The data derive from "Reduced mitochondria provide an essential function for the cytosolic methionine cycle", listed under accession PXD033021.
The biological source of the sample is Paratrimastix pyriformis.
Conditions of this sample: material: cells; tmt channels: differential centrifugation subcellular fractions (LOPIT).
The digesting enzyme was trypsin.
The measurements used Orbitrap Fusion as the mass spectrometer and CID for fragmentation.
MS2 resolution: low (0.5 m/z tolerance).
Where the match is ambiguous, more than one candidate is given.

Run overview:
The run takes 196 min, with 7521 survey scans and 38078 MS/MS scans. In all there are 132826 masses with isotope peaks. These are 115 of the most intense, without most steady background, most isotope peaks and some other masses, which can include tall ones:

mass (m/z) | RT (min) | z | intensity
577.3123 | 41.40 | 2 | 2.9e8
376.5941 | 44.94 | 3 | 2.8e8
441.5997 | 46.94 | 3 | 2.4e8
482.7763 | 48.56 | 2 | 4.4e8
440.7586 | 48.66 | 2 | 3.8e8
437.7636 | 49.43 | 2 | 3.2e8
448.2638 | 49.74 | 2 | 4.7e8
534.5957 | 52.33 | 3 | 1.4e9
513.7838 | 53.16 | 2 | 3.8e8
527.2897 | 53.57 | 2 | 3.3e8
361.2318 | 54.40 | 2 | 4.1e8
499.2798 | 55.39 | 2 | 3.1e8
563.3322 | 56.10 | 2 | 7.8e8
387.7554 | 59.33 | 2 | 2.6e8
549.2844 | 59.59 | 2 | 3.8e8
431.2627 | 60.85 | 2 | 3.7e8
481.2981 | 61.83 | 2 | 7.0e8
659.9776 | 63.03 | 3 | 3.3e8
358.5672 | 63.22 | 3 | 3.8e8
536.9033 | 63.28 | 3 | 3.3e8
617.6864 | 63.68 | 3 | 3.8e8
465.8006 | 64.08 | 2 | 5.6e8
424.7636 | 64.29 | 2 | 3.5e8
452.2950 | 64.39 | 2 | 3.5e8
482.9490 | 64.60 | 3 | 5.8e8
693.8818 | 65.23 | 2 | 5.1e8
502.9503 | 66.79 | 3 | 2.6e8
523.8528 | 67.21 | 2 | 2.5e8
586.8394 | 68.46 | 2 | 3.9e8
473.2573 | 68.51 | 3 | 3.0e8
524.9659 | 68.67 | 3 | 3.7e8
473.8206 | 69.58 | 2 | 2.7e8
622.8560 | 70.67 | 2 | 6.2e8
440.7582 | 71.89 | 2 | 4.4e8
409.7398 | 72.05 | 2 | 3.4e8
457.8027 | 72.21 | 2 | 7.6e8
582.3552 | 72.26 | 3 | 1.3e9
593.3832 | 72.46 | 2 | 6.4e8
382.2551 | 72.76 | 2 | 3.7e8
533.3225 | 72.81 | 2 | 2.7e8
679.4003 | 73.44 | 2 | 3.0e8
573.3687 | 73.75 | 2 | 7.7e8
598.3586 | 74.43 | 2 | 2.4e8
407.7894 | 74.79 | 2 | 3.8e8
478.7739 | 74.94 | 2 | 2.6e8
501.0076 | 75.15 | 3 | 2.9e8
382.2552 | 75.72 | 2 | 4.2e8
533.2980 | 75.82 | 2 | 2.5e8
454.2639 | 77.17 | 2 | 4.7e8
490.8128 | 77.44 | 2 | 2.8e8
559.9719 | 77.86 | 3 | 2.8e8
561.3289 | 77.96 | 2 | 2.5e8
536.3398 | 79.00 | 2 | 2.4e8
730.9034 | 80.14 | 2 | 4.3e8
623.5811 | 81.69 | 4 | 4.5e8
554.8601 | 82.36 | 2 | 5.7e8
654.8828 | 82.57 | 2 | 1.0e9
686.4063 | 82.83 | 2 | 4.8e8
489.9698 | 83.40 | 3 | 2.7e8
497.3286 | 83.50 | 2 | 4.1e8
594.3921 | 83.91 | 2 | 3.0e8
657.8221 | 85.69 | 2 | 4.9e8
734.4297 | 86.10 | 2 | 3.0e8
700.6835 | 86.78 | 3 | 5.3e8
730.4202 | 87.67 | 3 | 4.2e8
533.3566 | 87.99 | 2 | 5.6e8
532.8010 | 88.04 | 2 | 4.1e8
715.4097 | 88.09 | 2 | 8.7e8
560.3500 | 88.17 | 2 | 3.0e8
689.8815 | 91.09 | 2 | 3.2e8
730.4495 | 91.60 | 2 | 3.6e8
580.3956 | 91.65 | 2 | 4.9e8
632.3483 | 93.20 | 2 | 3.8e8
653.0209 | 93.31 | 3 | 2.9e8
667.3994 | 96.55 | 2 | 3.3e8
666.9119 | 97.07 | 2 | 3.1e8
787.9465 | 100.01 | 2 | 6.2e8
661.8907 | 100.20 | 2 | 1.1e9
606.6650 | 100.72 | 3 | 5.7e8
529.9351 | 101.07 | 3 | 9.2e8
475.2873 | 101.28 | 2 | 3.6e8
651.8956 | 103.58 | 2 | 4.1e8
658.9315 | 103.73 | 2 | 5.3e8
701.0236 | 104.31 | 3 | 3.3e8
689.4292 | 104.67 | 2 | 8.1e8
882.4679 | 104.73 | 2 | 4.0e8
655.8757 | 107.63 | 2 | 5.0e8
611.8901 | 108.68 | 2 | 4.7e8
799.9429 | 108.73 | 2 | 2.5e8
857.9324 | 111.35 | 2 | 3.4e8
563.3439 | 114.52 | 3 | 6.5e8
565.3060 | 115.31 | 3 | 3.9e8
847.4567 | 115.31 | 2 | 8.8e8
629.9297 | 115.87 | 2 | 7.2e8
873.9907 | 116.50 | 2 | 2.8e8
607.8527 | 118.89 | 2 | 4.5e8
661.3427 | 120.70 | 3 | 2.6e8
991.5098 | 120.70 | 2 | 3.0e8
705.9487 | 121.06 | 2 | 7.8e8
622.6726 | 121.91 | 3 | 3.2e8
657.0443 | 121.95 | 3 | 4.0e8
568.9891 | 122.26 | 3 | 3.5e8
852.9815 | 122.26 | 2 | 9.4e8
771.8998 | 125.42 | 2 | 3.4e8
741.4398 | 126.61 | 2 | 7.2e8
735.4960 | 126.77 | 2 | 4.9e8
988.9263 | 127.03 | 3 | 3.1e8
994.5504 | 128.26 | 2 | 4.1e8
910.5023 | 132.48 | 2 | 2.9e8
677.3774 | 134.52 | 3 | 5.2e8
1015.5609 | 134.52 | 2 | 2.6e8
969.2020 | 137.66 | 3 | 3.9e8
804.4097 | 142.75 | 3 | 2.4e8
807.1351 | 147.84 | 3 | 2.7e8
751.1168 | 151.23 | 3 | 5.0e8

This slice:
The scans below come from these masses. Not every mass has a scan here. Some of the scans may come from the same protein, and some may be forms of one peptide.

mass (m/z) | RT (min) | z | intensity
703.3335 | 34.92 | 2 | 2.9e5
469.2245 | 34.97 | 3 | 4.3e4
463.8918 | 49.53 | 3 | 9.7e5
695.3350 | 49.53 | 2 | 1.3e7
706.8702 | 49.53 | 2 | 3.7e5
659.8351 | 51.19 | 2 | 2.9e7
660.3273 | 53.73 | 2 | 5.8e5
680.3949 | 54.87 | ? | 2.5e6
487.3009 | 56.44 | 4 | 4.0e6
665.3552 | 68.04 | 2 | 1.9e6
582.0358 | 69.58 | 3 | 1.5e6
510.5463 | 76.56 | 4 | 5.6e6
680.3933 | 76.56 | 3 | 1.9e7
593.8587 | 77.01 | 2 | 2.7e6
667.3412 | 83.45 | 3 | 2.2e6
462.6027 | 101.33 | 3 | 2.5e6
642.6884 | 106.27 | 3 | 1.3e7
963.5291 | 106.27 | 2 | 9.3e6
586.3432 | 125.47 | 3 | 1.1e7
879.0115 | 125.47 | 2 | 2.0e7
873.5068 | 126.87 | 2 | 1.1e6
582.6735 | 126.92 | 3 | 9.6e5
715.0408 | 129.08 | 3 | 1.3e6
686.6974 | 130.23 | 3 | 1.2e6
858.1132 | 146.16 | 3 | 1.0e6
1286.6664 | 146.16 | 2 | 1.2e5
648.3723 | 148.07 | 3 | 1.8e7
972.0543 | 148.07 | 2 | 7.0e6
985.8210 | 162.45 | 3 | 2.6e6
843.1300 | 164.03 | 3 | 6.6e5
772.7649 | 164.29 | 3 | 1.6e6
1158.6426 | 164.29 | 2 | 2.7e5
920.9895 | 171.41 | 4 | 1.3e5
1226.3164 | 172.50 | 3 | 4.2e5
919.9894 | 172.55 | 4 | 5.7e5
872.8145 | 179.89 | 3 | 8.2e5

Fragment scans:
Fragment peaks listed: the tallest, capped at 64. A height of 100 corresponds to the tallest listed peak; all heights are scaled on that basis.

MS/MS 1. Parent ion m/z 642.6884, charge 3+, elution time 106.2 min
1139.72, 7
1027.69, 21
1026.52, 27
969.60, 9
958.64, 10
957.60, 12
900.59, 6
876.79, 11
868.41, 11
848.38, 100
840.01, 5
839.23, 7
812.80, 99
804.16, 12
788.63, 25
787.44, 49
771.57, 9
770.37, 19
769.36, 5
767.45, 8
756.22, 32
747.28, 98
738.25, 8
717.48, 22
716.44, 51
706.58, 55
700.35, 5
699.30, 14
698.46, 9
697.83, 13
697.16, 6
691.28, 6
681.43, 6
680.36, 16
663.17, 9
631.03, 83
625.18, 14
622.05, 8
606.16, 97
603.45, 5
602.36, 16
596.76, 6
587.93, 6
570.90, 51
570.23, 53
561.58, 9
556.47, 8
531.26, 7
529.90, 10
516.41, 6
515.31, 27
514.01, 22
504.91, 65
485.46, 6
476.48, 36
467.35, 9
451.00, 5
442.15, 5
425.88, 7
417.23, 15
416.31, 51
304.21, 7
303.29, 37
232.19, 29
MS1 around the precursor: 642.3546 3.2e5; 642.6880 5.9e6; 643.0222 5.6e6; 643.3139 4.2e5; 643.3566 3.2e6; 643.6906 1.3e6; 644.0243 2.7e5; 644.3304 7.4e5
Best hit: (+229.16)-VSTYSTTGIANSVLAGR - near certain, 99%
Source protein: Narbonolide/10-deoxymethynolide synthase PikA1 (PAPYR_8948, A0ABQ8U9J5)
Identified fragments: y2 = 232.19; y3 = 303.29; y5 = 515.31; y6 = 602.36; y7 = 716.44; y8 = 787.44; y9 = 900.59; y9 2+ = 451.00; y10 = 957.60; y11 2+ = 529.90; b4 = 680.36; b5 = 767.45; b6 = 868.41; b7 = 969.60; b8 = 1026.52; b8 2+ = 514.01; b9 = 1139.72; b9 2+ = 570.23; b10 2+ = 606.16; b11 2+ = 663.17; b12 2+ = 706.58; b14 2+ = 812.80; b15 2+ = 848.38; b16 2+ = 876.79; y7-H2O = 698.46; y7-NH3 = 699.30; y8-H2O = 769.36; b8-H2O 2+ = 504.91; b9-H2O 2+ = 561.58; b10-H2O 2+ = 596.76; y4 or b2 = 416.31; b13 2+ or y15 2+ = 756.22; y5 iso1 = 516.41; y6 iso1 = 603.45; b4 iso1 = 681.43; y7-NH3 iso1 = 700.35; y7 iso1 = 717.48; y8 iso1 = 788.63; b8 iso1 = 1027.69

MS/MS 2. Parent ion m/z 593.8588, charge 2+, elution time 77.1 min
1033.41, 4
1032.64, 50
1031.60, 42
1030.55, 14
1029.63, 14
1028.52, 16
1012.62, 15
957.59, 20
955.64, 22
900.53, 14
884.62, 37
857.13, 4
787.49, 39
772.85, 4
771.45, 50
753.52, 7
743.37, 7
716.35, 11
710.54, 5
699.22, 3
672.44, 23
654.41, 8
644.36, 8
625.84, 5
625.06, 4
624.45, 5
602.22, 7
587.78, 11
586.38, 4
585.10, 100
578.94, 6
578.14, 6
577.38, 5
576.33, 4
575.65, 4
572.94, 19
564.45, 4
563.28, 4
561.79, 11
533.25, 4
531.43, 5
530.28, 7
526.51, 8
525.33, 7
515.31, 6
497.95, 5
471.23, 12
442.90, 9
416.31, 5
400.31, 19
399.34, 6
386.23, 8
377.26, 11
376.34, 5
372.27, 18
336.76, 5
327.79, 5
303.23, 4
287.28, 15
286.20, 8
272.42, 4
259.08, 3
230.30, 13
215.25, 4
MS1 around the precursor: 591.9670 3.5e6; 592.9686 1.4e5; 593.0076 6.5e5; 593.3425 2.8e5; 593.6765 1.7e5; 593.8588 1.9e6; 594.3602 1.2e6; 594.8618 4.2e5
Relative to scan 1, this peptide measures about 739.34 Da lighter. Recurring here: that scan's y3, y5, y7, y8 and y9. Shifted by that mass: scan 1's b8 to 287.28 (b1 here), b9 to 400.31 (b2 here).
Best hit: (+229.16)-GIANSVLAGR - near certain, 99%
Source protein: Narbonolide/10-deoxymethynolide synthase PikA1 (PAPYR_8948, A0ABQ8U9J5)
Identified fragments: y3 = 303.23; y4 = 416.31; y5 = 515.31; y7 = 716.35; y8 = 787.49; y9 = 900.53; b1 = 287.28; b2 = 400.31; b3 = 471.23; b5 = 672.44; b6 = 771.45; b7 = 884.62; b8 = 955.64; b9 = 1012.62; y3-NH3 = 286.20; y4-NH3 = 399.34; b5-H2O = 654.41; b6-H2O = 753.52; a2 = 372.27; precursor-H2O 2+ = 585.10

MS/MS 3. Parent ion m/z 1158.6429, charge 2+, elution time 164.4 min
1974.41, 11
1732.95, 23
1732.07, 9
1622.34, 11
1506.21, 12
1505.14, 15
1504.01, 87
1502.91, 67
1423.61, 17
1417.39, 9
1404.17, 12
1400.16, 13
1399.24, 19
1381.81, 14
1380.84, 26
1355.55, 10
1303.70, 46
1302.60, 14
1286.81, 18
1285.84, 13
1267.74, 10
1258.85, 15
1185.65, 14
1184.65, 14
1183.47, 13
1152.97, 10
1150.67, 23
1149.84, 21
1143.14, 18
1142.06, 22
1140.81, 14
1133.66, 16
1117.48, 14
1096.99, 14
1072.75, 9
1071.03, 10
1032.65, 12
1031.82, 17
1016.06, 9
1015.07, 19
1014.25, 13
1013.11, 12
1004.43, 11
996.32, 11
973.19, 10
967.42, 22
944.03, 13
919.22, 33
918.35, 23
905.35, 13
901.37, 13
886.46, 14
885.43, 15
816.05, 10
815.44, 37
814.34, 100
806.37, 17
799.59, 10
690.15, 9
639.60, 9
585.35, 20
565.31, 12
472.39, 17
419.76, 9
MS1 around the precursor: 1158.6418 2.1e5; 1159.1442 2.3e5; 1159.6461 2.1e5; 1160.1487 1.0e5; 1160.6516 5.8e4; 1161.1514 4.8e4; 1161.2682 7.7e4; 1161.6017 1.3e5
Best hit: (+229.16)-NQLNDSLGLTLPASLLFDR - very likely, 90%
Source protein: Narbonolide/10-deoxymethynolide synthase PikA1 (PAPYR_8948, A0ABQ8U9J5)
Identified fragments: y8 = 918.35; y9 = 1031.82; y12 = 1302.60; y14 = 1502.91; y16 = 1732.07; b2 = 472.39; b3 = 585.35; b5 = 814.34; b6 = 901.37; b9 = 1184.65; b10 = 1285.84; b10-H2O = 1267.74; b11-H2O = 1380.84; precursor-H2O 2+ = 1149.84; b5 iso1 = 815.44; y9 iso1 = 1032.65

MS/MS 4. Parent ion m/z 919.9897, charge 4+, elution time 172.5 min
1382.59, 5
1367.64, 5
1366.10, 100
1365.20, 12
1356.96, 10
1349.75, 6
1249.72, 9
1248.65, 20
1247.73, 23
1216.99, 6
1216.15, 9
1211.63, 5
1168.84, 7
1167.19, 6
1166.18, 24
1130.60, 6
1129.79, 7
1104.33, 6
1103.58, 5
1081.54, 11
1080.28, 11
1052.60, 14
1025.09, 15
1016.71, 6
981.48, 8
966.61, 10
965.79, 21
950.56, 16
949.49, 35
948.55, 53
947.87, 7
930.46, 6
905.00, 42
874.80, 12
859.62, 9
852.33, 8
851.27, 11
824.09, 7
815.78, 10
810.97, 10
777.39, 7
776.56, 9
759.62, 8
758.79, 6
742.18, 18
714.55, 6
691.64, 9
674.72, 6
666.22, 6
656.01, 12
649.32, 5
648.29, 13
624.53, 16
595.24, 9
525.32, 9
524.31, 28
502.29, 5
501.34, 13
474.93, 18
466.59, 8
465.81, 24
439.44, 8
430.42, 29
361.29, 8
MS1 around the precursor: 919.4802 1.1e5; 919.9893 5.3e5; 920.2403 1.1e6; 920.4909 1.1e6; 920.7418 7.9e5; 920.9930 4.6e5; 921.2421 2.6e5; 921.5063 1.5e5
Best hit: (+229.16)-TVAFQTAPGPFGLISNVTGAVATPAEVGQAAYWR - near certain, 99%
Source protein: Narbonolide/10-deoxymethynolide synthase PikA1 (PAPYR_8948, A0ABQ8U9J5)
Identified fragments: y2 = 361.29; y3 = 524.31; y4 = 595.24; y5 = 666.22; y7 = 851.27; y11 = 1247.73; y11 2+ = 624.53; y16 2+ = 824.09; y17 2+ = 874.80; y21 2+ = 1081.54; y23 2+ = 1166.18; y27 2+ = 1365.20; b2 = 430.42; b3 = 501.34; b5 = 776.56; b7 = 948.55; b7 2+ = 474.93; b17 2+ = 965.79; b20 2+ = 1080.28; b21 2+ = 1129.79; b23 2+ = 1216.15; b7-H2O = 930.46; b4 or y5-H2O = 648.29; b3 iso1 = 502.29; y3 iso1 = 525.32; y7 iso1 = 852.33; b7 iso1 = 949.49; y11 iso1 = 1248.65

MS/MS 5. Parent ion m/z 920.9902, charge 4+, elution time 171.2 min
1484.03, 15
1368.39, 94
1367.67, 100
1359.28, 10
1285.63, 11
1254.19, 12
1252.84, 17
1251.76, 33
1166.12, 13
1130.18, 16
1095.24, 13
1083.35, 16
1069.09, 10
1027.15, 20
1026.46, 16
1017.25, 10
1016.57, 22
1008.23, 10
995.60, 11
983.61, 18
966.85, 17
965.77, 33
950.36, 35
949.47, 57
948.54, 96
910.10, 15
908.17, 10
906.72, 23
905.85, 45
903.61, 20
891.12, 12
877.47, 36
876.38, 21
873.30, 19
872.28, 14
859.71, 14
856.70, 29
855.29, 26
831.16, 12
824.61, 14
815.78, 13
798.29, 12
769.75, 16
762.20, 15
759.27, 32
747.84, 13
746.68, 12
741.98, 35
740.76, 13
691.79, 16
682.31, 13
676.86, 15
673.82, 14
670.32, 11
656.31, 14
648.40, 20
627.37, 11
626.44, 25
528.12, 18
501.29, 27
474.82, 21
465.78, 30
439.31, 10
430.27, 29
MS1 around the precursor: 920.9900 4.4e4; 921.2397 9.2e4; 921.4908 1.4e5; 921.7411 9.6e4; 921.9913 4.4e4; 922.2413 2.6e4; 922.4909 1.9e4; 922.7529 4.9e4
Best hit: (+229.16)-TVAFQTAPGPFGLISNVTGAVATPAEVGQAAYW(+3.99)R - toss-up, 40% / anything else - toss-up, 60%
Source protein: Narbonolide/10-deoxymethynolide synthase PikA1 (PAPYR_8948, A0ABQ8U9J5), if the peptide is right
Identified fragments: y3 = 528.12; y5 = 670.32; y6 = 798.29; y7 = 855.29; y11 = 1251.76; y11 2+ = 626.44; y12 2+ = 676.86; y17 2+ = 876.38; y20 2+ = 1026.46; y27 2+ = 1367.67; b2 = 430.27; b3 = 501.29; b4 = 648.40; b6 = 877.47; b7 = 948.54; b17 2+ = 965.77; y9 or y21 2+ = 1083.35; b7 iso1 = 949.47; y11 iso1 = 1252.84

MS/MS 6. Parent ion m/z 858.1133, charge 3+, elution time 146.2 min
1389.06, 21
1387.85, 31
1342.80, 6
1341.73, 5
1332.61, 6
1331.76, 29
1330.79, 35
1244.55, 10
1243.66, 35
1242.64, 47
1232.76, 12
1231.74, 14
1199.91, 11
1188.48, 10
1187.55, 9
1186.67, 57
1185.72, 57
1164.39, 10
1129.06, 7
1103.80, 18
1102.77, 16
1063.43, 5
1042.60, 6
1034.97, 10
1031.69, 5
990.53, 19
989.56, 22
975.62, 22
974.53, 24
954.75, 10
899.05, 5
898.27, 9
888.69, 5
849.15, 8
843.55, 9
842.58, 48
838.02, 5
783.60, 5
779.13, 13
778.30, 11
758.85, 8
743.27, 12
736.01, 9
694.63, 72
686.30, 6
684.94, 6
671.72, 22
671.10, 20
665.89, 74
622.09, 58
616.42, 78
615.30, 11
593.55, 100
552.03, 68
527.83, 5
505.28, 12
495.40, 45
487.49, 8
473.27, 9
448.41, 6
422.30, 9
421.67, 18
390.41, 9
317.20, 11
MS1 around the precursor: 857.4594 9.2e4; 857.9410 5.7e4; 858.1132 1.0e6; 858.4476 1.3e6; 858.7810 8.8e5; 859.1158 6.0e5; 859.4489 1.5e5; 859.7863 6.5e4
Best hit: (+229.16)-DNGVQVFIEVGPNPVLC(+57.02)GMAAR - near certain, 99%
Source protein: Narbonolide/10-deoxymethynolide synthase PikA1 (PAPYR_8948, A0ABQ8U9J5)
Identified fragments: y3 = 317.20; y4 = 448.41; y5 = 505.28; y7 = 778.30; y9 = 974.53; y11 = 1185.72; y11 2+ = 593.55; y12 = 1242.64; y12 2+ = 622.09; y13 = 1341.73; y13 2+ = 671.72; y14 2+ = 736.01; b4 = 615.30; b6 = 842.58; b7 = 989.56; b7 2+ = 495.40; b8 = 1102.77; b8 2+ = 552.03; b9 = 1231.74; b9 2+ = 616.42; b10 = 1330.79; b11 = 1387.85; b11 2+ = 694.63; b12 2+ = 743.27; b15 2+ = 898.27; b16 2+ = 954.75; b17 2+ = 1034.97; b18 2+ = 1063.43; b20 2+ = 1164.39; b21 2+ = 1199.91; y15-H2O 2+ = 783.60; b6 iso1 = 843.55; b9 iso1 = 1232.76; y12 iso1 = 1243.66; b10 iso1 = 1331.76

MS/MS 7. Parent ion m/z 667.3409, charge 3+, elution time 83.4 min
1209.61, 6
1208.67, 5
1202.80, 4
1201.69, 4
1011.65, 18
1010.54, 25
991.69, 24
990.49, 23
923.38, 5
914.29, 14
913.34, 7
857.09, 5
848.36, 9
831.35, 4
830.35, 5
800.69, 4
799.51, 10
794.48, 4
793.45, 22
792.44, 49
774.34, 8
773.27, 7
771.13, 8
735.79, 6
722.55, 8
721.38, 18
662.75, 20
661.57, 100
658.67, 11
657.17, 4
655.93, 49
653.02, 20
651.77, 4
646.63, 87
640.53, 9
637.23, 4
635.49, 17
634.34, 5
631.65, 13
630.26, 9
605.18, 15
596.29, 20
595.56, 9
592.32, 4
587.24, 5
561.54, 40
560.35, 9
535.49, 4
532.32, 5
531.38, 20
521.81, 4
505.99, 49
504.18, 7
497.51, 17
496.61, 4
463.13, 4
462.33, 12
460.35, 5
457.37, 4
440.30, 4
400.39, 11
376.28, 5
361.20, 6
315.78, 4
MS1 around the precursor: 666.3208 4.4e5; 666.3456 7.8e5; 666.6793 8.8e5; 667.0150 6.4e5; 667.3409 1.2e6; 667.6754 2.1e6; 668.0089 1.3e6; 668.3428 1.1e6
Best hit: (+229.16)-MTVC(+57.02)APTPNHMATALR - near certain, 99%
Source protein: Narbonolide/10-deoxymethynolide synthase PikA1 (PAPYR_8948, A0ABQ8U9J5)
Identified fragments: y4 = 460.35; y5 = 531.38; y7 = 799.51; y7 2+ = 400.39; y8 2+ = 457.37; y9 = 1010.54; y9 2+ = 505.99; y11 = 1208.67; y11 2+ = 605.18; y12 2+ = 640.53; b1 = 361.20; b2 = 462.33; b3 = 561.54; b4 = 721.38; b5 = 792.44; b7 = 990.49; b9 = 1201.69; b12 2+ = 771.13; b14 2+ = 857.09; b5-H2O = 774.34; b8-H2O 2+ = 535.49; b9-H2O 2+ = 592.32; precursor-H2O 3+ = 661.57; y5 iso1 = 532.32; b4 iso1 = 722.55; b5 iso1 = 793.45; y7 iso1 = 800.69; y9 iso1 = 1011.65

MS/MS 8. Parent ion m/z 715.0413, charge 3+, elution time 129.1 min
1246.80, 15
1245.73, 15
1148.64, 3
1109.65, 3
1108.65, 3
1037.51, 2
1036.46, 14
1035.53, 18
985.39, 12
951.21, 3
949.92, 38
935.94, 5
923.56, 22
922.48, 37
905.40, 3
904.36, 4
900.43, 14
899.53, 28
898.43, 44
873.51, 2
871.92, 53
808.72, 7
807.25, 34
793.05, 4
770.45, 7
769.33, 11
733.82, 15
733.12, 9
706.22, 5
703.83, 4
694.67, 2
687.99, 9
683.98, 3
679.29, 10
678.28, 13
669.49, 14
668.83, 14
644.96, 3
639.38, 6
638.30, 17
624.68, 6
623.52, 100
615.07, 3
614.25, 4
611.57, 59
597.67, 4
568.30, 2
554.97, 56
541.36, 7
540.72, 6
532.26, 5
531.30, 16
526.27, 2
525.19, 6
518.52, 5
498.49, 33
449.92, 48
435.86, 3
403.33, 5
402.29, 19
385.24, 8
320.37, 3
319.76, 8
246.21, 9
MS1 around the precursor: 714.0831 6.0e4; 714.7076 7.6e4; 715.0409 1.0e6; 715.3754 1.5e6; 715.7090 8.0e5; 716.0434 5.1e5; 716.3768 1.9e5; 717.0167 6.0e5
Best hit: (+229.16)-HSALMEPILDEFEGVAR - near certain, 99%
Source protein: Narbonolide/10-deoxymethynolide synthase PikA1 (PAPYR_8948, A0ABQ8U9J5)
Identified fragments: y2 = 246.21; y4 = 402.29; y5 = 531.30; y6 = 678.28; y8 = 922.48; y9 = 1035.53; y9 2+ = 518.52; y10 = 1148.64; y11 = 1245.73; y11 2+ = 623.52; y12 2+ = 687.99; b3 = 525.19; b4 = 638.30; b4 2+ = 319.76; b5 = 769.33; b6 = 898.43; b6 2+ = 449.92; b7 2+ = 498.49; b8 = 1108.65; b8 2+ = 554.97; b9 2+ = 611.57; b10 2+ = 668.83; b11 2+ = 733.82; b13 2+ = 871.92; b15 2+ = 949.92; b16 2+ = 985.39; b12 2+ or y7 = 807.25; y4 iso1 = 403.33; b3 iso1 = 526.27; y5 iso1 = 532.26; b4 iso1 = 639.38; b6 iso1 = 899.53; y8 iso1 = 923.56; y9 iso1 = 1036.46

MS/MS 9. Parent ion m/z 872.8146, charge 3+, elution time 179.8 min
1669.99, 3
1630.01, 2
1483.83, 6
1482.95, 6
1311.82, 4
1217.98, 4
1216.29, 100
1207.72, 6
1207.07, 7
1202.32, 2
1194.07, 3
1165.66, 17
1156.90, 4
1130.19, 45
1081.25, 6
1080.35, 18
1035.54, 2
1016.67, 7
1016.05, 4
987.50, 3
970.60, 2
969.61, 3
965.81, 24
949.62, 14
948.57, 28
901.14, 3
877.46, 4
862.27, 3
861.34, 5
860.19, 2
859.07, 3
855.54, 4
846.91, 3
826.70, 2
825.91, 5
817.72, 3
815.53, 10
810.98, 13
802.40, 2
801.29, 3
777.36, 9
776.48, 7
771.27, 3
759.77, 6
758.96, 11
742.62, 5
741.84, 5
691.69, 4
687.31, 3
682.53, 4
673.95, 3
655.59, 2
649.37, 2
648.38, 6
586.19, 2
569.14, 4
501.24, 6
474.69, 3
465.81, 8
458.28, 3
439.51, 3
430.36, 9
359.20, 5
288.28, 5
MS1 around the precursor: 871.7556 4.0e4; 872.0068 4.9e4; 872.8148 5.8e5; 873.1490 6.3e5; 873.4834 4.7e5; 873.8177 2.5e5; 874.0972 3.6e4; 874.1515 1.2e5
Compared with scan 4, this peptide measures about 1060.51 Da lighter. The peaks in common include that scan's b2, b3, b5, b7, b17 2+ and b20 2+.
Best hit: (+229.16)-TVAFQTAPGPFGLISNVTGAVATPA - very likely, 90%
Source protein: Narbonolide/10-deoxymethynolide synthase PikA1 (PAPYR_8948, A0ABQ8U9J5)
Identified fragments: y3 = 288.28; y4 = 359.20; y5 = 458.28; y8 = 687.31; y11 = 987.50; b2 = 430.36; b3 = 501.24; b4 = 648.38; b5 = 776.48; b6 = 877.46; b7 = 948.57; b13 2+ = 758.96; b14 = 1630.01; b14 2+ = 815.53; b15 2+ = 859.07; b17 2+ = 965.81; b18 2+ = 1016.05; b20 2+ = 1080.35; y11-H2O = 969.61; b19-H2O 2+ = 1035.54; y17-H2O 2+ or b22 3+ = 777.36; b4 iso1 = 649.37; b7 iso1 = 949.62

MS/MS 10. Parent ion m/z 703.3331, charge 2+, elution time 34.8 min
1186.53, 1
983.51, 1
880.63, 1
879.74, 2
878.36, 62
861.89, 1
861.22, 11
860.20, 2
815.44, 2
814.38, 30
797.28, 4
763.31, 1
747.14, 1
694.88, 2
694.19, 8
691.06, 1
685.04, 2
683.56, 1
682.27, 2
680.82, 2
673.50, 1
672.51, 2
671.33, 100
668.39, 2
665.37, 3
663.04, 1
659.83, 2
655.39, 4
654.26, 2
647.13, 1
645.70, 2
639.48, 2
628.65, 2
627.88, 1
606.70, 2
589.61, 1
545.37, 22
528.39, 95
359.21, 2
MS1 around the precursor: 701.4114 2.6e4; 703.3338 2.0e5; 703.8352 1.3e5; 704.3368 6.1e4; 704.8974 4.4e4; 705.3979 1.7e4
Best hit: (+229.16)-EADAM(+15.99)DPQQR - very likely, 90%
Source protein: Narbonolide/10-deoxymethynolide synthase PikA1 (PAPYR_8948, A0ABQ8U9J5)
Identified fragments: y4 = 528.39; y7 = 861.22; b3 = 545.37; b6 = 878.36; b6-H2O = 860.20; precursor-H2O 2+ = 694.19

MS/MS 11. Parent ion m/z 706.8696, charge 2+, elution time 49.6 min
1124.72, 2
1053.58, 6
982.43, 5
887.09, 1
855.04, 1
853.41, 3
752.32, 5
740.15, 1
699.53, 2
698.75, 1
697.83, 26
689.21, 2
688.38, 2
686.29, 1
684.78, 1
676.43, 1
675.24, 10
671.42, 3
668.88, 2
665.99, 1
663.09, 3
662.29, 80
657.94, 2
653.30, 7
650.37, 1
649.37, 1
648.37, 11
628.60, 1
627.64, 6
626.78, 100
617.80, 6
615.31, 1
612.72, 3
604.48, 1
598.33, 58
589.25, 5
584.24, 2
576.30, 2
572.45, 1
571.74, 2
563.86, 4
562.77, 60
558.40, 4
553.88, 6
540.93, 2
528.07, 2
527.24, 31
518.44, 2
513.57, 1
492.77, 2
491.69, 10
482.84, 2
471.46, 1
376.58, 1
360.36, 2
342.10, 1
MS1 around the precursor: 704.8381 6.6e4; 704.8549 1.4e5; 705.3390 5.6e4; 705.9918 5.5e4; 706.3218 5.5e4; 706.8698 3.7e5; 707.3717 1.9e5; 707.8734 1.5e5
Best hit: (+229.16)-TNIGHTEAAAGAA - near certain, 99%
Source protein: Narbonolide/10-deoxymethynolide synthase PikA1 (PAPYR_8948, A0ABQ8U9J5)
Identified fragments: b3 = 558.40; b5 = 752.32; b6 = 853.41; b7 = 982.43; b7 2+ = 491.69; b8 = 1053.58; b8 2+ = 527.24; b9 = 1124.72; b9 2+ = 562.77; b11 2+ = 626.78; b12 2+ = 662.29; b4-NH3 or b10 2+ = 598.33; precursor-H2O 2+ = 697.83

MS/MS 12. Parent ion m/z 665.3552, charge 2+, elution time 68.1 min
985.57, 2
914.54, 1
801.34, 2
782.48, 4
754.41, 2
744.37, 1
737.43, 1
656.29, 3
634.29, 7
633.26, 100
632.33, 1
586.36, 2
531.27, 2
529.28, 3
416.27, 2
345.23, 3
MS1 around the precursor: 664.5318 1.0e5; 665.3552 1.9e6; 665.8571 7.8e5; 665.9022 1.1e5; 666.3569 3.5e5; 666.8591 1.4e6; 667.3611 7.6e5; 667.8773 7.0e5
Best hit: (+229.16)-DAIGPVPM(+15.99)ER - very likely, 90%
Source protein: Narbonolide/10-deoxymethynolide synthase PikA1 (PAPYR_8948, A0ABQ8U9J5)
Identified fragments: y7 = 801.34; b1 = 345.23; b2 = 416.27; b3 = 529.28; b4 = 586.36; b6 = 782.48; y4-NH3 = 531.27; precursor-H2O 2+ = 656.29

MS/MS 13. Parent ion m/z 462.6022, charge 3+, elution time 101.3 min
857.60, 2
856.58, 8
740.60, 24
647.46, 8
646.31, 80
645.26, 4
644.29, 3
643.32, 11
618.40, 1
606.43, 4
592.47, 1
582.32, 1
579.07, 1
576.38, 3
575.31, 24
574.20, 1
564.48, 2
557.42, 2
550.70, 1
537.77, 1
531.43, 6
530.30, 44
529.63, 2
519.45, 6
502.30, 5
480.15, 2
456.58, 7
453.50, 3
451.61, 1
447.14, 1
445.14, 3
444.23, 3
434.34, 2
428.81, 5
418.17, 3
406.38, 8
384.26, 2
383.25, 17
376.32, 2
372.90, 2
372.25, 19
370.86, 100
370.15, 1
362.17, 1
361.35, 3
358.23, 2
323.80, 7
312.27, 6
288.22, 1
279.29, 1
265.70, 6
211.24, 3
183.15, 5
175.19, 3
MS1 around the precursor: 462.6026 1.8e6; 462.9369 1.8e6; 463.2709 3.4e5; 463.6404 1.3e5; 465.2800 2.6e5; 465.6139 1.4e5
Best hit: (+229.16)-MTLAPLFAHR - near certain, 99%
Source protein: Narbonolide/10-deoxymethynolide synthase PikA1 (PAPYR_8948, A0ABQ8U9J5)
Identified fragments: y1 = 175.19; y2 = 312.27; y3 = 383.25; y4 = 530.30; y5 = 643.32; y6 = 740.60; y6 2+ = 370.86; y7 2+ = 406.38; b1 = 361.35; b3 = 575.31; b4 = 646.31; b5 2+ = 372.25; b6 = 856.58; b6 2+ = 428.81; b7 2+ = 502.30; b9 2+ = 606.43; b2-H2O = 444.23; b1 iso1 = 362.17; y3 iso1 = 384.26; y4 iso1 = 531.43; b3 iso1 = 576.38; y5 iso1 = 644.29; b4 iso1 = 647.46; b6 iso1 = 857.60

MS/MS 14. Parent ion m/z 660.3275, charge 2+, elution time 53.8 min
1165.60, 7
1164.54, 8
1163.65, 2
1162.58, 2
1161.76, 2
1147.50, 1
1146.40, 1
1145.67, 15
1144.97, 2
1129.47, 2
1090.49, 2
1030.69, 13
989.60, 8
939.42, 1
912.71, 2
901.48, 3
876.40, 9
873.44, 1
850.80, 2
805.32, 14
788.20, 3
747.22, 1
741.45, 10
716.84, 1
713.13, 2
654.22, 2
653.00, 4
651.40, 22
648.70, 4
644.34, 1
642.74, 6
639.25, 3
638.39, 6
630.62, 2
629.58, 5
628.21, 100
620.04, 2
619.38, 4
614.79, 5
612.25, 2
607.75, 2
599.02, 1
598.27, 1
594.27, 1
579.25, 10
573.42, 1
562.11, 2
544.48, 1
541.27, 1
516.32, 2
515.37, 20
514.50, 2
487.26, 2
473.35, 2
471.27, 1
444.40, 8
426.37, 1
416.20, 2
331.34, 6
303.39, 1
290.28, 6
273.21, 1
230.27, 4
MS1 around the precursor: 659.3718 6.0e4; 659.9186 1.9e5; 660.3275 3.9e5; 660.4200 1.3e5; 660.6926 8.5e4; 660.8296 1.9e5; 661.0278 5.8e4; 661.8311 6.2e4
Best hit: (+229.16)-TLAPEC(+57.02)Q(+0.98)DR - near certain, 99%
Source protein: Narbonolide/10-deoxymethynolide synthase PikA1 (PAPYR_8948, A0ABQ8U9J5)
Identified fragments: y2 = 290.28; y4 = 579.25; y6 = 805.32; y7 = 876.40; y8 = 989.60; b1 = 331.34; b2 = 444.40; b3 = 515.37; b5 = 741.45; b6 = 901.48; b7 = 1030.69; b8 = 1145.67; a2 = 416.20; precursor-H2O 2+ = 651.40; b3 iso1 = 516.32

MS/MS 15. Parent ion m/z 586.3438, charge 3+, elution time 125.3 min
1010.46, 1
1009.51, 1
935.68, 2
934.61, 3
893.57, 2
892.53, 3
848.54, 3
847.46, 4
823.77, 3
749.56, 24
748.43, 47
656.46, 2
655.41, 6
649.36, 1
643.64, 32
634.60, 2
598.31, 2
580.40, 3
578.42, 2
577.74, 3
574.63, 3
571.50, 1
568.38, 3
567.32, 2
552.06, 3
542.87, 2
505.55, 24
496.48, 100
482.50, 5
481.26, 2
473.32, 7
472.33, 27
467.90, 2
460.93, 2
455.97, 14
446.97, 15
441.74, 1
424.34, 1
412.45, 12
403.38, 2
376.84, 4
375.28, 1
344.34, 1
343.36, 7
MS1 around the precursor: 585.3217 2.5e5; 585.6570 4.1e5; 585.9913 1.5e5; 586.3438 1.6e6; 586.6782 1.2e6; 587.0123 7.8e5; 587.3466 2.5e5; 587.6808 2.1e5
Best hit: (+229.16)-IPSAGPASVYLPSLR - near certain, 99%
Source protein: Narbonolide/10-deoxymethynolide synthase PikA1 (PAPYR_8948, A0ABQ8U9J5)
Identified fragments: y4 = 472.33; y6 = 748.43; y7 = 847.46; y8 = 934.61; y10 2+ = 552.06; b1 = 343.36; b5 = 655.41; b8 2+ = 455.97; b9 2+ = 505.55; b11 2+ = 643.64; y5-NH3 = 568.38; b8-H2O = 892.53; b8-H2O 2+ = 446.97; b9-H2O 2+ = 496.48; b11-H2O 2+ = 634.60; b7 2+ or a2 = 412.45; y4 iso1 = 473.32; b5 iso1 = 656.46; y6 iso1 = 749.56; y7 iso1 = 848.54; b8-H2O iso1 = 893.57; y8 iso1 = 935.68

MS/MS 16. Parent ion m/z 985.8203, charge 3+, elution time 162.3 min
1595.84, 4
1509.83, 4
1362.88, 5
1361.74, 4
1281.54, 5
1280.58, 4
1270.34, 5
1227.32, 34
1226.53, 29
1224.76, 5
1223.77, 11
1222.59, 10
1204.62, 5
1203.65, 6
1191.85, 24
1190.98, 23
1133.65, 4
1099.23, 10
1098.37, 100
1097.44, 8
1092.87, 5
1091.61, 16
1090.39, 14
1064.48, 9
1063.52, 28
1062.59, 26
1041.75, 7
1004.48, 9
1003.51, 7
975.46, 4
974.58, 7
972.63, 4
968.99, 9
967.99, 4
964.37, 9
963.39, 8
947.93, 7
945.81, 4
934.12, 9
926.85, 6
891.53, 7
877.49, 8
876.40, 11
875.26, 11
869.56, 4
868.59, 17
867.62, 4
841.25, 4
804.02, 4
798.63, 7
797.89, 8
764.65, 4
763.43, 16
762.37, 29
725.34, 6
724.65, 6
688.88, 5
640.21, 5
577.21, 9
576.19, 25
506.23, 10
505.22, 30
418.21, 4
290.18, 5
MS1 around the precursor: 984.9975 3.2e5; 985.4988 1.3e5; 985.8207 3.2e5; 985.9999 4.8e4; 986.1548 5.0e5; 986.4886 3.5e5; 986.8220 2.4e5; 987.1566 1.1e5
Best hit: (+229.16)-FQQC(+57.02)GLVC(+57.02)GPAFSALSQIWASQDR - near certain, 99%
Source protein: Narbonolide/10-deoxymethynolide synthase PikA1 (PAPYR_8948, A0ABQ8U9J5)
Identified fragments: y2 = 290.18; y3 = 418.21; y5 = 576.19; y6 = 762.37; y7 = 875.26; y8 = 1003.51; y9 = 1090.39; y10 = 1203.65; y12 = 1361.74; y16 2+ = 867.62; b6 = 963.39; b7 = 1062.59; b8 = 1222.59; b12 2+ = 797.89; b18 2+ = 1097.44; b19 2+ = 1190.98; b16-H2O 2+ = 967.99; y4 or b2 = 505.22; y22 2+ or b20 2+ = 1226.53; y5 iso1 = 577.21; y6 iso1 = 763.43

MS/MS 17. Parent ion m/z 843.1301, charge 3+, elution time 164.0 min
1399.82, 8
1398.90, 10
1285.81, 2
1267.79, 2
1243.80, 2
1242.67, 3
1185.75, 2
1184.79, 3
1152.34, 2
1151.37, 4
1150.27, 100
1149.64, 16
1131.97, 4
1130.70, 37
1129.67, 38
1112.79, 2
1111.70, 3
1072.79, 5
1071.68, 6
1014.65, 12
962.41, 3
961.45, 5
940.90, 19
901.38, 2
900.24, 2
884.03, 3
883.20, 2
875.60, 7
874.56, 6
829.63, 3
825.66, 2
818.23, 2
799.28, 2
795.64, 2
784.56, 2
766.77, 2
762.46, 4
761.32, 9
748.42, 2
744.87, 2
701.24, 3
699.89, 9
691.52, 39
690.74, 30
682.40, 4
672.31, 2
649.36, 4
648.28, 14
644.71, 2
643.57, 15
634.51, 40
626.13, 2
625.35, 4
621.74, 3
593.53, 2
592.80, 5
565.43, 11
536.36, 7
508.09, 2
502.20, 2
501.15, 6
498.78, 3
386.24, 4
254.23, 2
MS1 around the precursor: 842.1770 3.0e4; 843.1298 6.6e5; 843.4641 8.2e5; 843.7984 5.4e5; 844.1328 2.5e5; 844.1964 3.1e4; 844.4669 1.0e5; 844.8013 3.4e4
Relative to scan 3, the neutral mass is about 211.10 Da heavier. Recurring here: that scan's b6, b9 and b10. Moved by the same mass: scan 3's y8 to 1129.67 (y10 here), y9 to 1242.67 (y11 here).
Best hit: (+229.16)-NQLNDSLGLTLPASLLFDRPN - near certain, 99%
Source protein: Narbonolide/10-deoxymethynolide synthase PikA1 (PAPYR_8948, A0ABQ8U9J5)
Identified fragments: y3 = 386.24; y4 = 501.15; y5 = 648.28; y6 = 761.32; y7 = 874.56; y8 = 961.45; y10 = 1129.67; y10 2+ = 565.43; y11 = 1242.67; b6 = 901.38; b9 = 1184.79; b10 = 1285.81; b10 2+ = 643.57; b11 = 1398.90; b11 2+ = 699.89; b15 2+ = 884.03; b16 2+ = 940.90; b19 2+ = 1149.64; y10-H2O = 1111.70; b4-NH3 = 682.40; b10-H2O = 1267.79; b10-H2O 2+ = 634.51; b11-H2O 2+ = 690.74; y4 iso1 = 502.20; y5 iso1 = 649.36; y6 iso1 = 762.46; y8 iso1 = 962.41; y10-H2O iso1 = 1112.79; b9 iso1 = 1185.75; y11 iso1 = 1243.80; b11 iso1 = 1399.82

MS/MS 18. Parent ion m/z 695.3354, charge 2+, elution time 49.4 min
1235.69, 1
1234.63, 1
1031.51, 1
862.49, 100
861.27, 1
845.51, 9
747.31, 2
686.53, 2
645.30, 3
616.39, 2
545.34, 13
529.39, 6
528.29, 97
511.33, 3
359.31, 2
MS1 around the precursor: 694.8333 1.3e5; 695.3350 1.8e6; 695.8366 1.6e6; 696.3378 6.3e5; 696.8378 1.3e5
Compared with scan 10, this peptide measures about 16.00 Da lighter. Recurring here: scan 10's b3 and y4. Moved by the same mass: scan 10's b6 to 862.49, y7 to 845.51.
Best hit: (+229.16)-EADAMDPQQR - near certain, 99%
Source protein: Narbonolide/10-deoxymethynolide synthase PikA1 (PAPYR_8948, A0ABQ8U9J5)
Identified fragments: y4 = 528.29; y7 = 845.51; y9 = 1031.51; b1 = 359.31; b3 = 545.34; b4 = 616.39; b6 = 862.49; y4-NH3 = 511.33; y4 iso1 = 529.39

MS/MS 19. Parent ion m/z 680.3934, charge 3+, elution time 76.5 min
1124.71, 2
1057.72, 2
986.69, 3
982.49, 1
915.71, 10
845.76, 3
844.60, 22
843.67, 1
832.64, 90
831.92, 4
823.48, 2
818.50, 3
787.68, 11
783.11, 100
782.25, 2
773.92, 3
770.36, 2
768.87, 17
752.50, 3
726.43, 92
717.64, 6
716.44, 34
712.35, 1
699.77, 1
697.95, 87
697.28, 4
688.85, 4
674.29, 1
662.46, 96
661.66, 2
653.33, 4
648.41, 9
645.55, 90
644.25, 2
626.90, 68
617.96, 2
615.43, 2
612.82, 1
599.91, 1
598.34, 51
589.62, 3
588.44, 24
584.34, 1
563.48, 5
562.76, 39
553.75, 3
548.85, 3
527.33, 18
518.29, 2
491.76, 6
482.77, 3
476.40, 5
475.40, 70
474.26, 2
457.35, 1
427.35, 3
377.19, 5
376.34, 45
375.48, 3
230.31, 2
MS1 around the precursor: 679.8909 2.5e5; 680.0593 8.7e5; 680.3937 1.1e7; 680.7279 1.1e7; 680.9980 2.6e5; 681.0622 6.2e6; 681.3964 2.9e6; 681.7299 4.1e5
Compared with scan 11, this peptide measures about 626.43 Da heavier. Shared peaks include that scan's b5, b7 2+, b8 2+, b9, b9 2+, b11 2+ and b12 2+.
Best hit: (+229.16)-TNIGHTEAAAGAAGLVK(+229.16) - near certain, 99%
Source protein: Narbonolide/10-deoxymethynolide synthase PikA1 (PAPYR_8948, A0ABQ8U9J5)
Identified fragments: y1 = 376.34; y2 = 475.40; y3 = 588.44; y4 = 645.55; y5 = 716.44; y6 = 787.68; y7 = 844.60; y8 = 915.71; y9 = 986.69; y10 = 1057.72; b4 = 615.43; b5 = 752.50; b7 2+ = 491.76; b8 2+ = 527.33; b9 = 1124.71; b9 2+ = 562.76; b10 2+ = 598.34; b11 2+ = 626.90; b12 2+ = 662.46; b13 2+ = 697.95; b14 2+ = 726.43; b15 2+ = 783.11; b16 2+ = 832.64; b8-H2O 2+ = 518.29; b11-H2O 2+ = 617.96; b15-H2O 2+ = 773.92; b16-H2O 2+ = 823.48; y1 iso1 = 377.19; y2 iso1 = 476.40; y3 iso1 = 589.62; y5 iso1 = 717.64; y7 iso1 = 845.76

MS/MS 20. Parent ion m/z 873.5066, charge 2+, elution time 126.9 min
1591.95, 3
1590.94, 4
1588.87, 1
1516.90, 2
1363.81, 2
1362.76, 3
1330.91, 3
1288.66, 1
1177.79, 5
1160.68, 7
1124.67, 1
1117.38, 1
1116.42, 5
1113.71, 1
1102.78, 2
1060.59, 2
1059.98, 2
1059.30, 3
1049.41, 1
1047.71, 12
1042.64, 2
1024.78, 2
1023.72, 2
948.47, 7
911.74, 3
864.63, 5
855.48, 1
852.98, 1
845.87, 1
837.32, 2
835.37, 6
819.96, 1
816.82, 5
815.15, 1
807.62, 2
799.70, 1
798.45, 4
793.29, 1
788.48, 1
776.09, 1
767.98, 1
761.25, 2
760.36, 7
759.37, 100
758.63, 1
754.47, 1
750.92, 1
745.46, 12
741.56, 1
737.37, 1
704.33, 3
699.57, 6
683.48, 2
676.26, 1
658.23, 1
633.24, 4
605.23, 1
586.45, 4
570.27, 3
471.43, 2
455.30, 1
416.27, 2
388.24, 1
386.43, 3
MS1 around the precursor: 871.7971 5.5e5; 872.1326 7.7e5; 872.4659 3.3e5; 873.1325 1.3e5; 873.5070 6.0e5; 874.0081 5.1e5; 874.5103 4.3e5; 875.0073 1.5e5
Best hit: (+229.16)-GEGC(+57.02)AMLVLK(+229.16)PL - near certain, 99%
Source protein: Narbonolide/10-deoxymethynolide synthase PikA1 (PAPYR_8948, A0ABQ8U9J5)
Identified fragments: y3 = 586.45; y4 = 699.57; y5 = 798.45; y6 = 911.74; y7 = 1042.64; y10 = 1330.91; b2 = 416.27; b4 = 633.24; b5 = 704.33; b6 = 835.37; b7 = 948.47; b8 = 1047.71; b9 = 1160.68; b10 2+ = 759.37; y7-H2O = 1024.78; precursor-H2O 2+ = 864.63

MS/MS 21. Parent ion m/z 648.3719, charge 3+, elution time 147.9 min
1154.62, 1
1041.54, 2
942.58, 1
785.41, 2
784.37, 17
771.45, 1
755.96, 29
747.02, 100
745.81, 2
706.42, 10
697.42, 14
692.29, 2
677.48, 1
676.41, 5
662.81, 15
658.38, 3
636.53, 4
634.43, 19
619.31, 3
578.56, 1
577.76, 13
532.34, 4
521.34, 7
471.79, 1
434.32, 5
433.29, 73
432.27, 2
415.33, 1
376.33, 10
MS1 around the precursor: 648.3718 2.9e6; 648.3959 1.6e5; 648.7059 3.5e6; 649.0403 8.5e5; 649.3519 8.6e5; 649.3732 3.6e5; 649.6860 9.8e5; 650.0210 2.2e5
Best hit: (+229.16)-NPADWEVLLGSVGK(+229.16) - near certain, 99%
Source protein: Narbonolide/10-deoxymethynolide synthase PikA1 (PAPYR_8948, A0ABQ8U9J5)
Identified fragments: y1 = 376.33; y2 = 433.29; y3 = 532.34; y4 = 619.31; y5 = 676.41; b7 = 1041.54; b7 2+ = 521.34; b8 = 1154.62; b8 2+ = 577.76; b9 2+ = 634.43; b10 2+ = 662.81; b11 2+ = 706.42; b12 2+ = 755.96; b13 2+ = 784.37; y5-H2O = 658.38; b11-H2O 2+ = 697.42; b12-H2O 2+ = 747.02; y2 iso1 = 434.32; y5 iso1 = 677.48

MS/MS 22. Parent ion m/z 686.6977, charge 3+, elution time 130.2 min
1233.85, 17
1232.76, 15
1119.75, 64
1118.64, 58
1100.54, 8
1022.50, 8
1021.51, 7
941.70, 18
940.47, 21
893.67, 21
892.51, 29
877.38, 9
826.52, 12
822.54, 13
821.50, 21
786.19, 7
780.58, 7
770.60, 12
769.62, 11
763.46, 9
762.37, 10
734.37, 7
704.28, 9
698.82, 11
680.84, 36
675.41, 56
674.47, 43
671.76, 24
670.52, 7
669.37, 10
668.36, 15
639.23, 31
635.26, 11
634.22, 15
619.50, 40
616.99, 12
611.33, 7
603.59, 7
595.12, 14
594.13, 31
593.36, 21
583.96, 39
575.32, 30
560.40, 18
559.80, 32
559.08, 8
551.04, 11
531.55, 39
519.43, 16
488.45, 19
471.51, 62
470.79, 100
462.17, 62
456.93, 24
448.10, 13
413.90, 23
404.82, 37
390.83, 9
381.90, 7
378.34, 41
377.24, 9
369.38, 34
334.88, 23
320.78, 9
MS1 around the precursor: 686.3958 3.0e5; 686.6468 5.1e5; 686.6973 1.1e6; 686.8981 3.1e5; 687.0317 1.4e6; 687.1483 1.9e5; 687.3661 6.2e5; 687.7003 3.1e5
Best hit: (+229.16)-FPGHSANPEAFWSLLR - near certain, 99%
Source protein: Narbonolide/10-deoxymethynolide synthase PikA1 (PAPYR_8948, A0ABQ8U9J5)
Identified fragments: y4 = 488.45; y5 = 674.47; y6 = 821.50; y7 = 892.51; y8 = 1021.51; y9 = 1118.64; y9 2+ = 559.80; y10 = 1232.76; y10 2+ = 616.99; b1 = 377.24; b4 = 668.36; b4 2+ = 334.88; b5 2+ = 378.34; b6 = 826.52; b6 2+ = 413.90; b7 = 940.47; b7 2+ = 470.79; b8 2+ = 519.43; b9 2+ = 583.96; b10 2+ = 619.50; b12 2+ = 786.19; y9-H2O = 1100.54; precursor-H2O 3+ = 680.84; y6 iso1 = 822.54; y7 iso1 = 893.67

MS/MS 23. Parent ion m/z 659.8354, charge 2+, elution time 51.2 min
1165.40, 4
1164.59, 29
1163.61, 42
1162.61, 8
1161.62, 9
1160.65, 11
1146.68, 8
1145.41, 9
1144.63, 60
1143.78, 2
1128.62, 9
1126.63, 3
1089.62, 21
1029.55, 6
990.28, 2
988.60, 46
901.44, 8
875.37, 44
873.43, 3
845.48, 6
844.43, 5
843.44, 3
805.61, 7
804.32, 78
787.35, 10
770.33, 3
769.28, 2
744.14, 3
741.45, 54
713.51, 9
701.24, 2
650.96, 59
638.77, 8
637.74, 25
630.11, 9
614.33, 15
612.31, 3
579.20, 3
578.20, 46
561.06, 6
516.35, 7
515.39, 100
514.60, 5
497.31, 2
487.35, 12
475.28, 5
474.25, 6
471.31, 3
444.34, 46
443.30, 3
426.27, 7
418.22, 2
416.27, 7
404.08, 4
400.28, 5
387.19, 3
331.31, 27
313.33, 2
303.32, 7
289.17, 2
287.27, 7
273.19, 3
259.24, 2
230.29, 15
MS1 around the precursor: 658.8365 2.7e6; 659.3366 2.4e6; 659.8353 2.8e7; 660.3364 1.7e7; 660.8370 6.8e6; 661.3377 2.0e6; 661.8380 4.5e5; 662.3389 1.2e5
Compared with scan 14, the neutral mass is about 0.98 Da lighter. Recurring here: scan 14's b1, b2, b3, b5 and b6.
Best hit: (+229.16)-TLAPEC(+57.02)QDR - near certain, 99%
Source protein: Narbonolide/10-deoxymethynolide synthase PikA1 (PAPYR_8948, A0ABQ8U9J5)
Identified fragments: y3 = 418.22; y4 = 578.20; y6 = 804.32; y7 = 875.37; y8 = 988.60; b1 = 331.31; b2 = 444.34; b3 = 515.39; b4 = 612.31; b5 = 741.45; b6 = 901.44; b7 = 1029.55; b8 = 1144.63; y2-NH3 = 273.19; y3-H2O = 400.28; y6-NH3 = 787.35; b2-H2O = 426.27; b3-H2O = 497.31; b8-H2O = 1126.63; a1 = 303.32; a2 = 416.27; a3 = 487.35; a5 = 713.51; precursor-H2O 2+ = 650.96; b3 iso1 = 516.35; y4 iso1 = 579.20

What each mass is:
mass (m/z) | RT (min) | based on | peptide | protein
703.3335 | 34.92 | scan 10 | (+229.16)-EADAM(+15.99)DPQQR | Narbonolide/10-deoxymethynolide synthase PikA1 (A0ABQ8U9J5)
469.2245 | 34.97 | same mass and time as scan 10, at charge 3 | (+229.16)-EADAM(+15.99)DPQQR | Narbonolide/10-deoxymethynolide synthase PikA1 (A0ABQ8U9J5)
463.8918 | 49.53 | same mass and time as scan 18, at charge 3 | (+229.16)-EADAMDPQQR | Narbonolide/10-deoxymethynolide synthase PikA1 (A0ABQ8U9J5)
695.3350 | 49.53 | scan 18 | (+229.16)-EADAMDPQQR | Narbonolide/10-deoxymethynolide synthase PikA1 (A0ABQ8U9J5)
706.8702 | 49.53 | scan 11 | (+229.16)-TNIGHTEAAAGAA | Narbonolide/10-deoxymethynolide synthase PikA1 (A0ABQ8U9J5)
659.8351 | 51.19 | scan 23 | (+229.16)-TLAPEC(+57.02)QDR | Narbonolide/10-deoxymethynolide synthase PikA1 (A0ABQ8U9J5)
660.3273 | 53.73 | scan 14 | (+229.16)-TLAPEC(+57.02)Q(+0.98)DR | Narbonolide/10-deoxymethynolide synthase PikA1 (A0ABQ8U9J5)
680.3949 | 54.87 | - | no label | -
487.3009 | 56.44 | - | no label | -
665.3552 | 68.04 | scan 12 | (+229.16)-DAIGPVPM(+15.99)ER | Narbonolide/10-deoxymethynolide synthase PikA1 (A0ABQ8U9J5)
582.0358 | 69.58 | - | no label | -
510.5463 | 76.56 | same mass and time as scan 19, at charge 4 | (+229.16)-TNIGHTEAAAGAAGLVK(+229.16) | Narbonolide/10-deoxymethynolide synthase PikA1 (A0ABQ8U9J5)
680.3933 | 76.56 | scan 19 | (+229.16)-TNIGHTEAAAGAAGLVK(+229.16) | Narbonolide/10-deoxymethynolide synthase PikA1 (A0ABQ8U9J5)
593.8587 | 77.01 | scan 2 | (+229.16)-GIANSVLAGR | Narbonolide/10-deoxymethynolide synthase PikA1 (A0ABQ8U9J5)
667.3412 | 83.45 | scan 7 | (+229.16)-MTVC(+57.02)APTPNHMATALR | Narbonolide/10-deoxymethynolide synthase PikA1 (A0ABQ8U9J5)
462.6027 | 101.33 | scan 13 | (+229.16)-MTLAPLFAHR | Narbonolide/10-deoxymethynolide synthase PikA1 (A0ABQ8U9J5)
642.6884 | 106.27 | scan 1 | (+229.16)-VSTYSTTGIANSVLAGR | Narbonolide/10-deoxymethynolide synthase PikA1 (A0ABQ8U9J5)
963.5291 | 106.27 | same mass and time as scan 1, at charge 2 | (+229.16)-VSTYSTTGIANSVLAGR | Narbonolide/10-deoxymethynolide synthase PikA1 (A0ABQ8U9J5)
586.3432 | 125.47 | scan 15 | (+229.16)-IPSAGPASVYLPSLR | Narbonolide/10-deoxymethynolide synthase PikA1 (A0ABQ8U9J5)
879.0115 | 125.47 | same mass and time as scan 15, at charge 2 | (+229.16)-IPSAGPASVYLPSLR | Narbonolide/10-deoxymethynolide synthase PikA1 (A0ABQ8U9J5)
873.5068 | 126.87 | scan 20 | (+229.16)-GEGC(+57.02)AMLVLK(+229.16)PL | Narbonolide/10-deoxymethynolide synthase PikA1 (A0ABQ8U9J5)
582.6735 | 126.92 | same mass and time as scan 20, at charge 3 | (+229.16)-GEGC(+57.02)AMLVLK(+229.16)PL | Narbonolide/10-deoxymethynolide synthase PikA1 (A0ABQ8U9J5)
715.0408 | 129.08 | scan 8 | (+229.16)-HSALMEPILDEFEGVAR | Narbonolide/10-deoxymethynolide synthase PikA1 (A0ABQ8U9J5)
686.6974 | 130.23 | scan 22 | (+229.16)-FPGHSANPEAFWSLLR | Narbonolide/10-deoxymethynolide synthase PikA1 (A0ABQ8U9J5)
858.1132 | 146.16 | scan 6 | (+229.16)-DNGVQVFIEVGPNPVLC(+57.02)GMAAR | Narbonolide/10-deoxymethynolide synthase PikA1 (A0ABQ8U9J5)
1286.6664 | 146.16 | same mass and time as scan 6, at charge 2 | (+229.16)-DNGVQVFIEVGPNPVLC(+57.02)GMAAR | Narbonolide/10-deoxymethynolide synthase PikA1 (A0ABQ8U9J5)
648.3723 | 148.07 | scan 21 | (+229.16)-NPADWEVLLGSVGK(+229.16) | Narbonolide/10-deoxymethynolide synthase PikA1 (A0ABQ8U9J5)
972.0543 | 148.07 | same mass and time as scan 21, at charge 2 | (+229.16)-NPADWEVLLGSVGK(+229.16) | Narbonolide/10-deoxymethynolide synthase PikA1 (A0ABQ8U9J5)
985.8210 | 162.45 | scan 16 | (+229.16)-FQQC(+57.02)GLVC(+57.02)GPAFSALSQIWASQDR | Narbonolide/10-deoxymethynolide synthase PikA1 (A0ABQ8U9J5)
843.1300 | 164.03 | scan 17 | (+229.16)-NQLNDSLGLTLPASLLFDRPN | Narbonolide/10-deoxymethynolide synthase PikA1 (A0ABQ8U9J5)
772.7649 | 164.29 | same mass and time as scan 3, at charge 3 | (+229.16)-NQLNDSLGLTLPASLLFDR | Narbonolide/10-deoxymethynolide synthase PikA1 (A0ABQ8U9J5)
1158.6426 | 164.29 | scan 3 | (+229.16)-NQLNDSLGLTLPASLLFDR | Narbonolide/10-deoxymethynolide synthase PikA1 (A0ABQ8U9J5)
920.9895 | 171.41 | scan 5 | (+229.16)-TVAFQTAPGPFGLISNVTGAVATPAEVGQAAYW(+3.99)R (only a guess) | Narbonolide/10-deoxymethynolide synthase PikA1 (A0ABQ8U9J5), if the peptide is right
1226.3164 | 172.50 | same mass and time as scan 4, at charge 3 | (+229.16)-TVAFQTAPGPFGLISNVTGAVATPAEVGQAAYWR | Narbonolide/10-deoxymethynolide synthase PikA1 (A0ABQ8U9J5)
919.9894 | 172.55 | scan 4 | (+229.16)-TVAFQTAPGPFGLISNVTGAVATPAEVGQAAYWR | Narbonolide/10-deoxymethynolide synthase PikA1 (A0ABQ8U9J5)
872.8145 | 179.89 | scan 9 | (+229.16)-TVAFQTAPGPFGLISNVTGAVATPA | Narbonolide/10-deoxymethynolide synthase PikA1 (A0ABQ8U9J5)

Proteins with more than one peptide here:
- Scans 1, 2, 3, 4, 6, 7, 8, 9, 10, 11, 12, 13, 14, 15, 16, 17, 18, 19, 20, 21, 22 and 23: 20 peptides of Narbonolide/10-deoxymethynolide synthase PikA1 (PAPYR_8948, A0ABQ8U9J5). These scans cover residues 8674-8724, 8742-8778, 8802-8811, 8987-9010, 9199-9219, 9291-9306, 9310-9319, 9361-9370, 9418-9434, 9516-9527, 9622-9638, 9716-9724, 9781-9796 and 10142-10155 of its 17079 residues. Scan 5 may belong here too.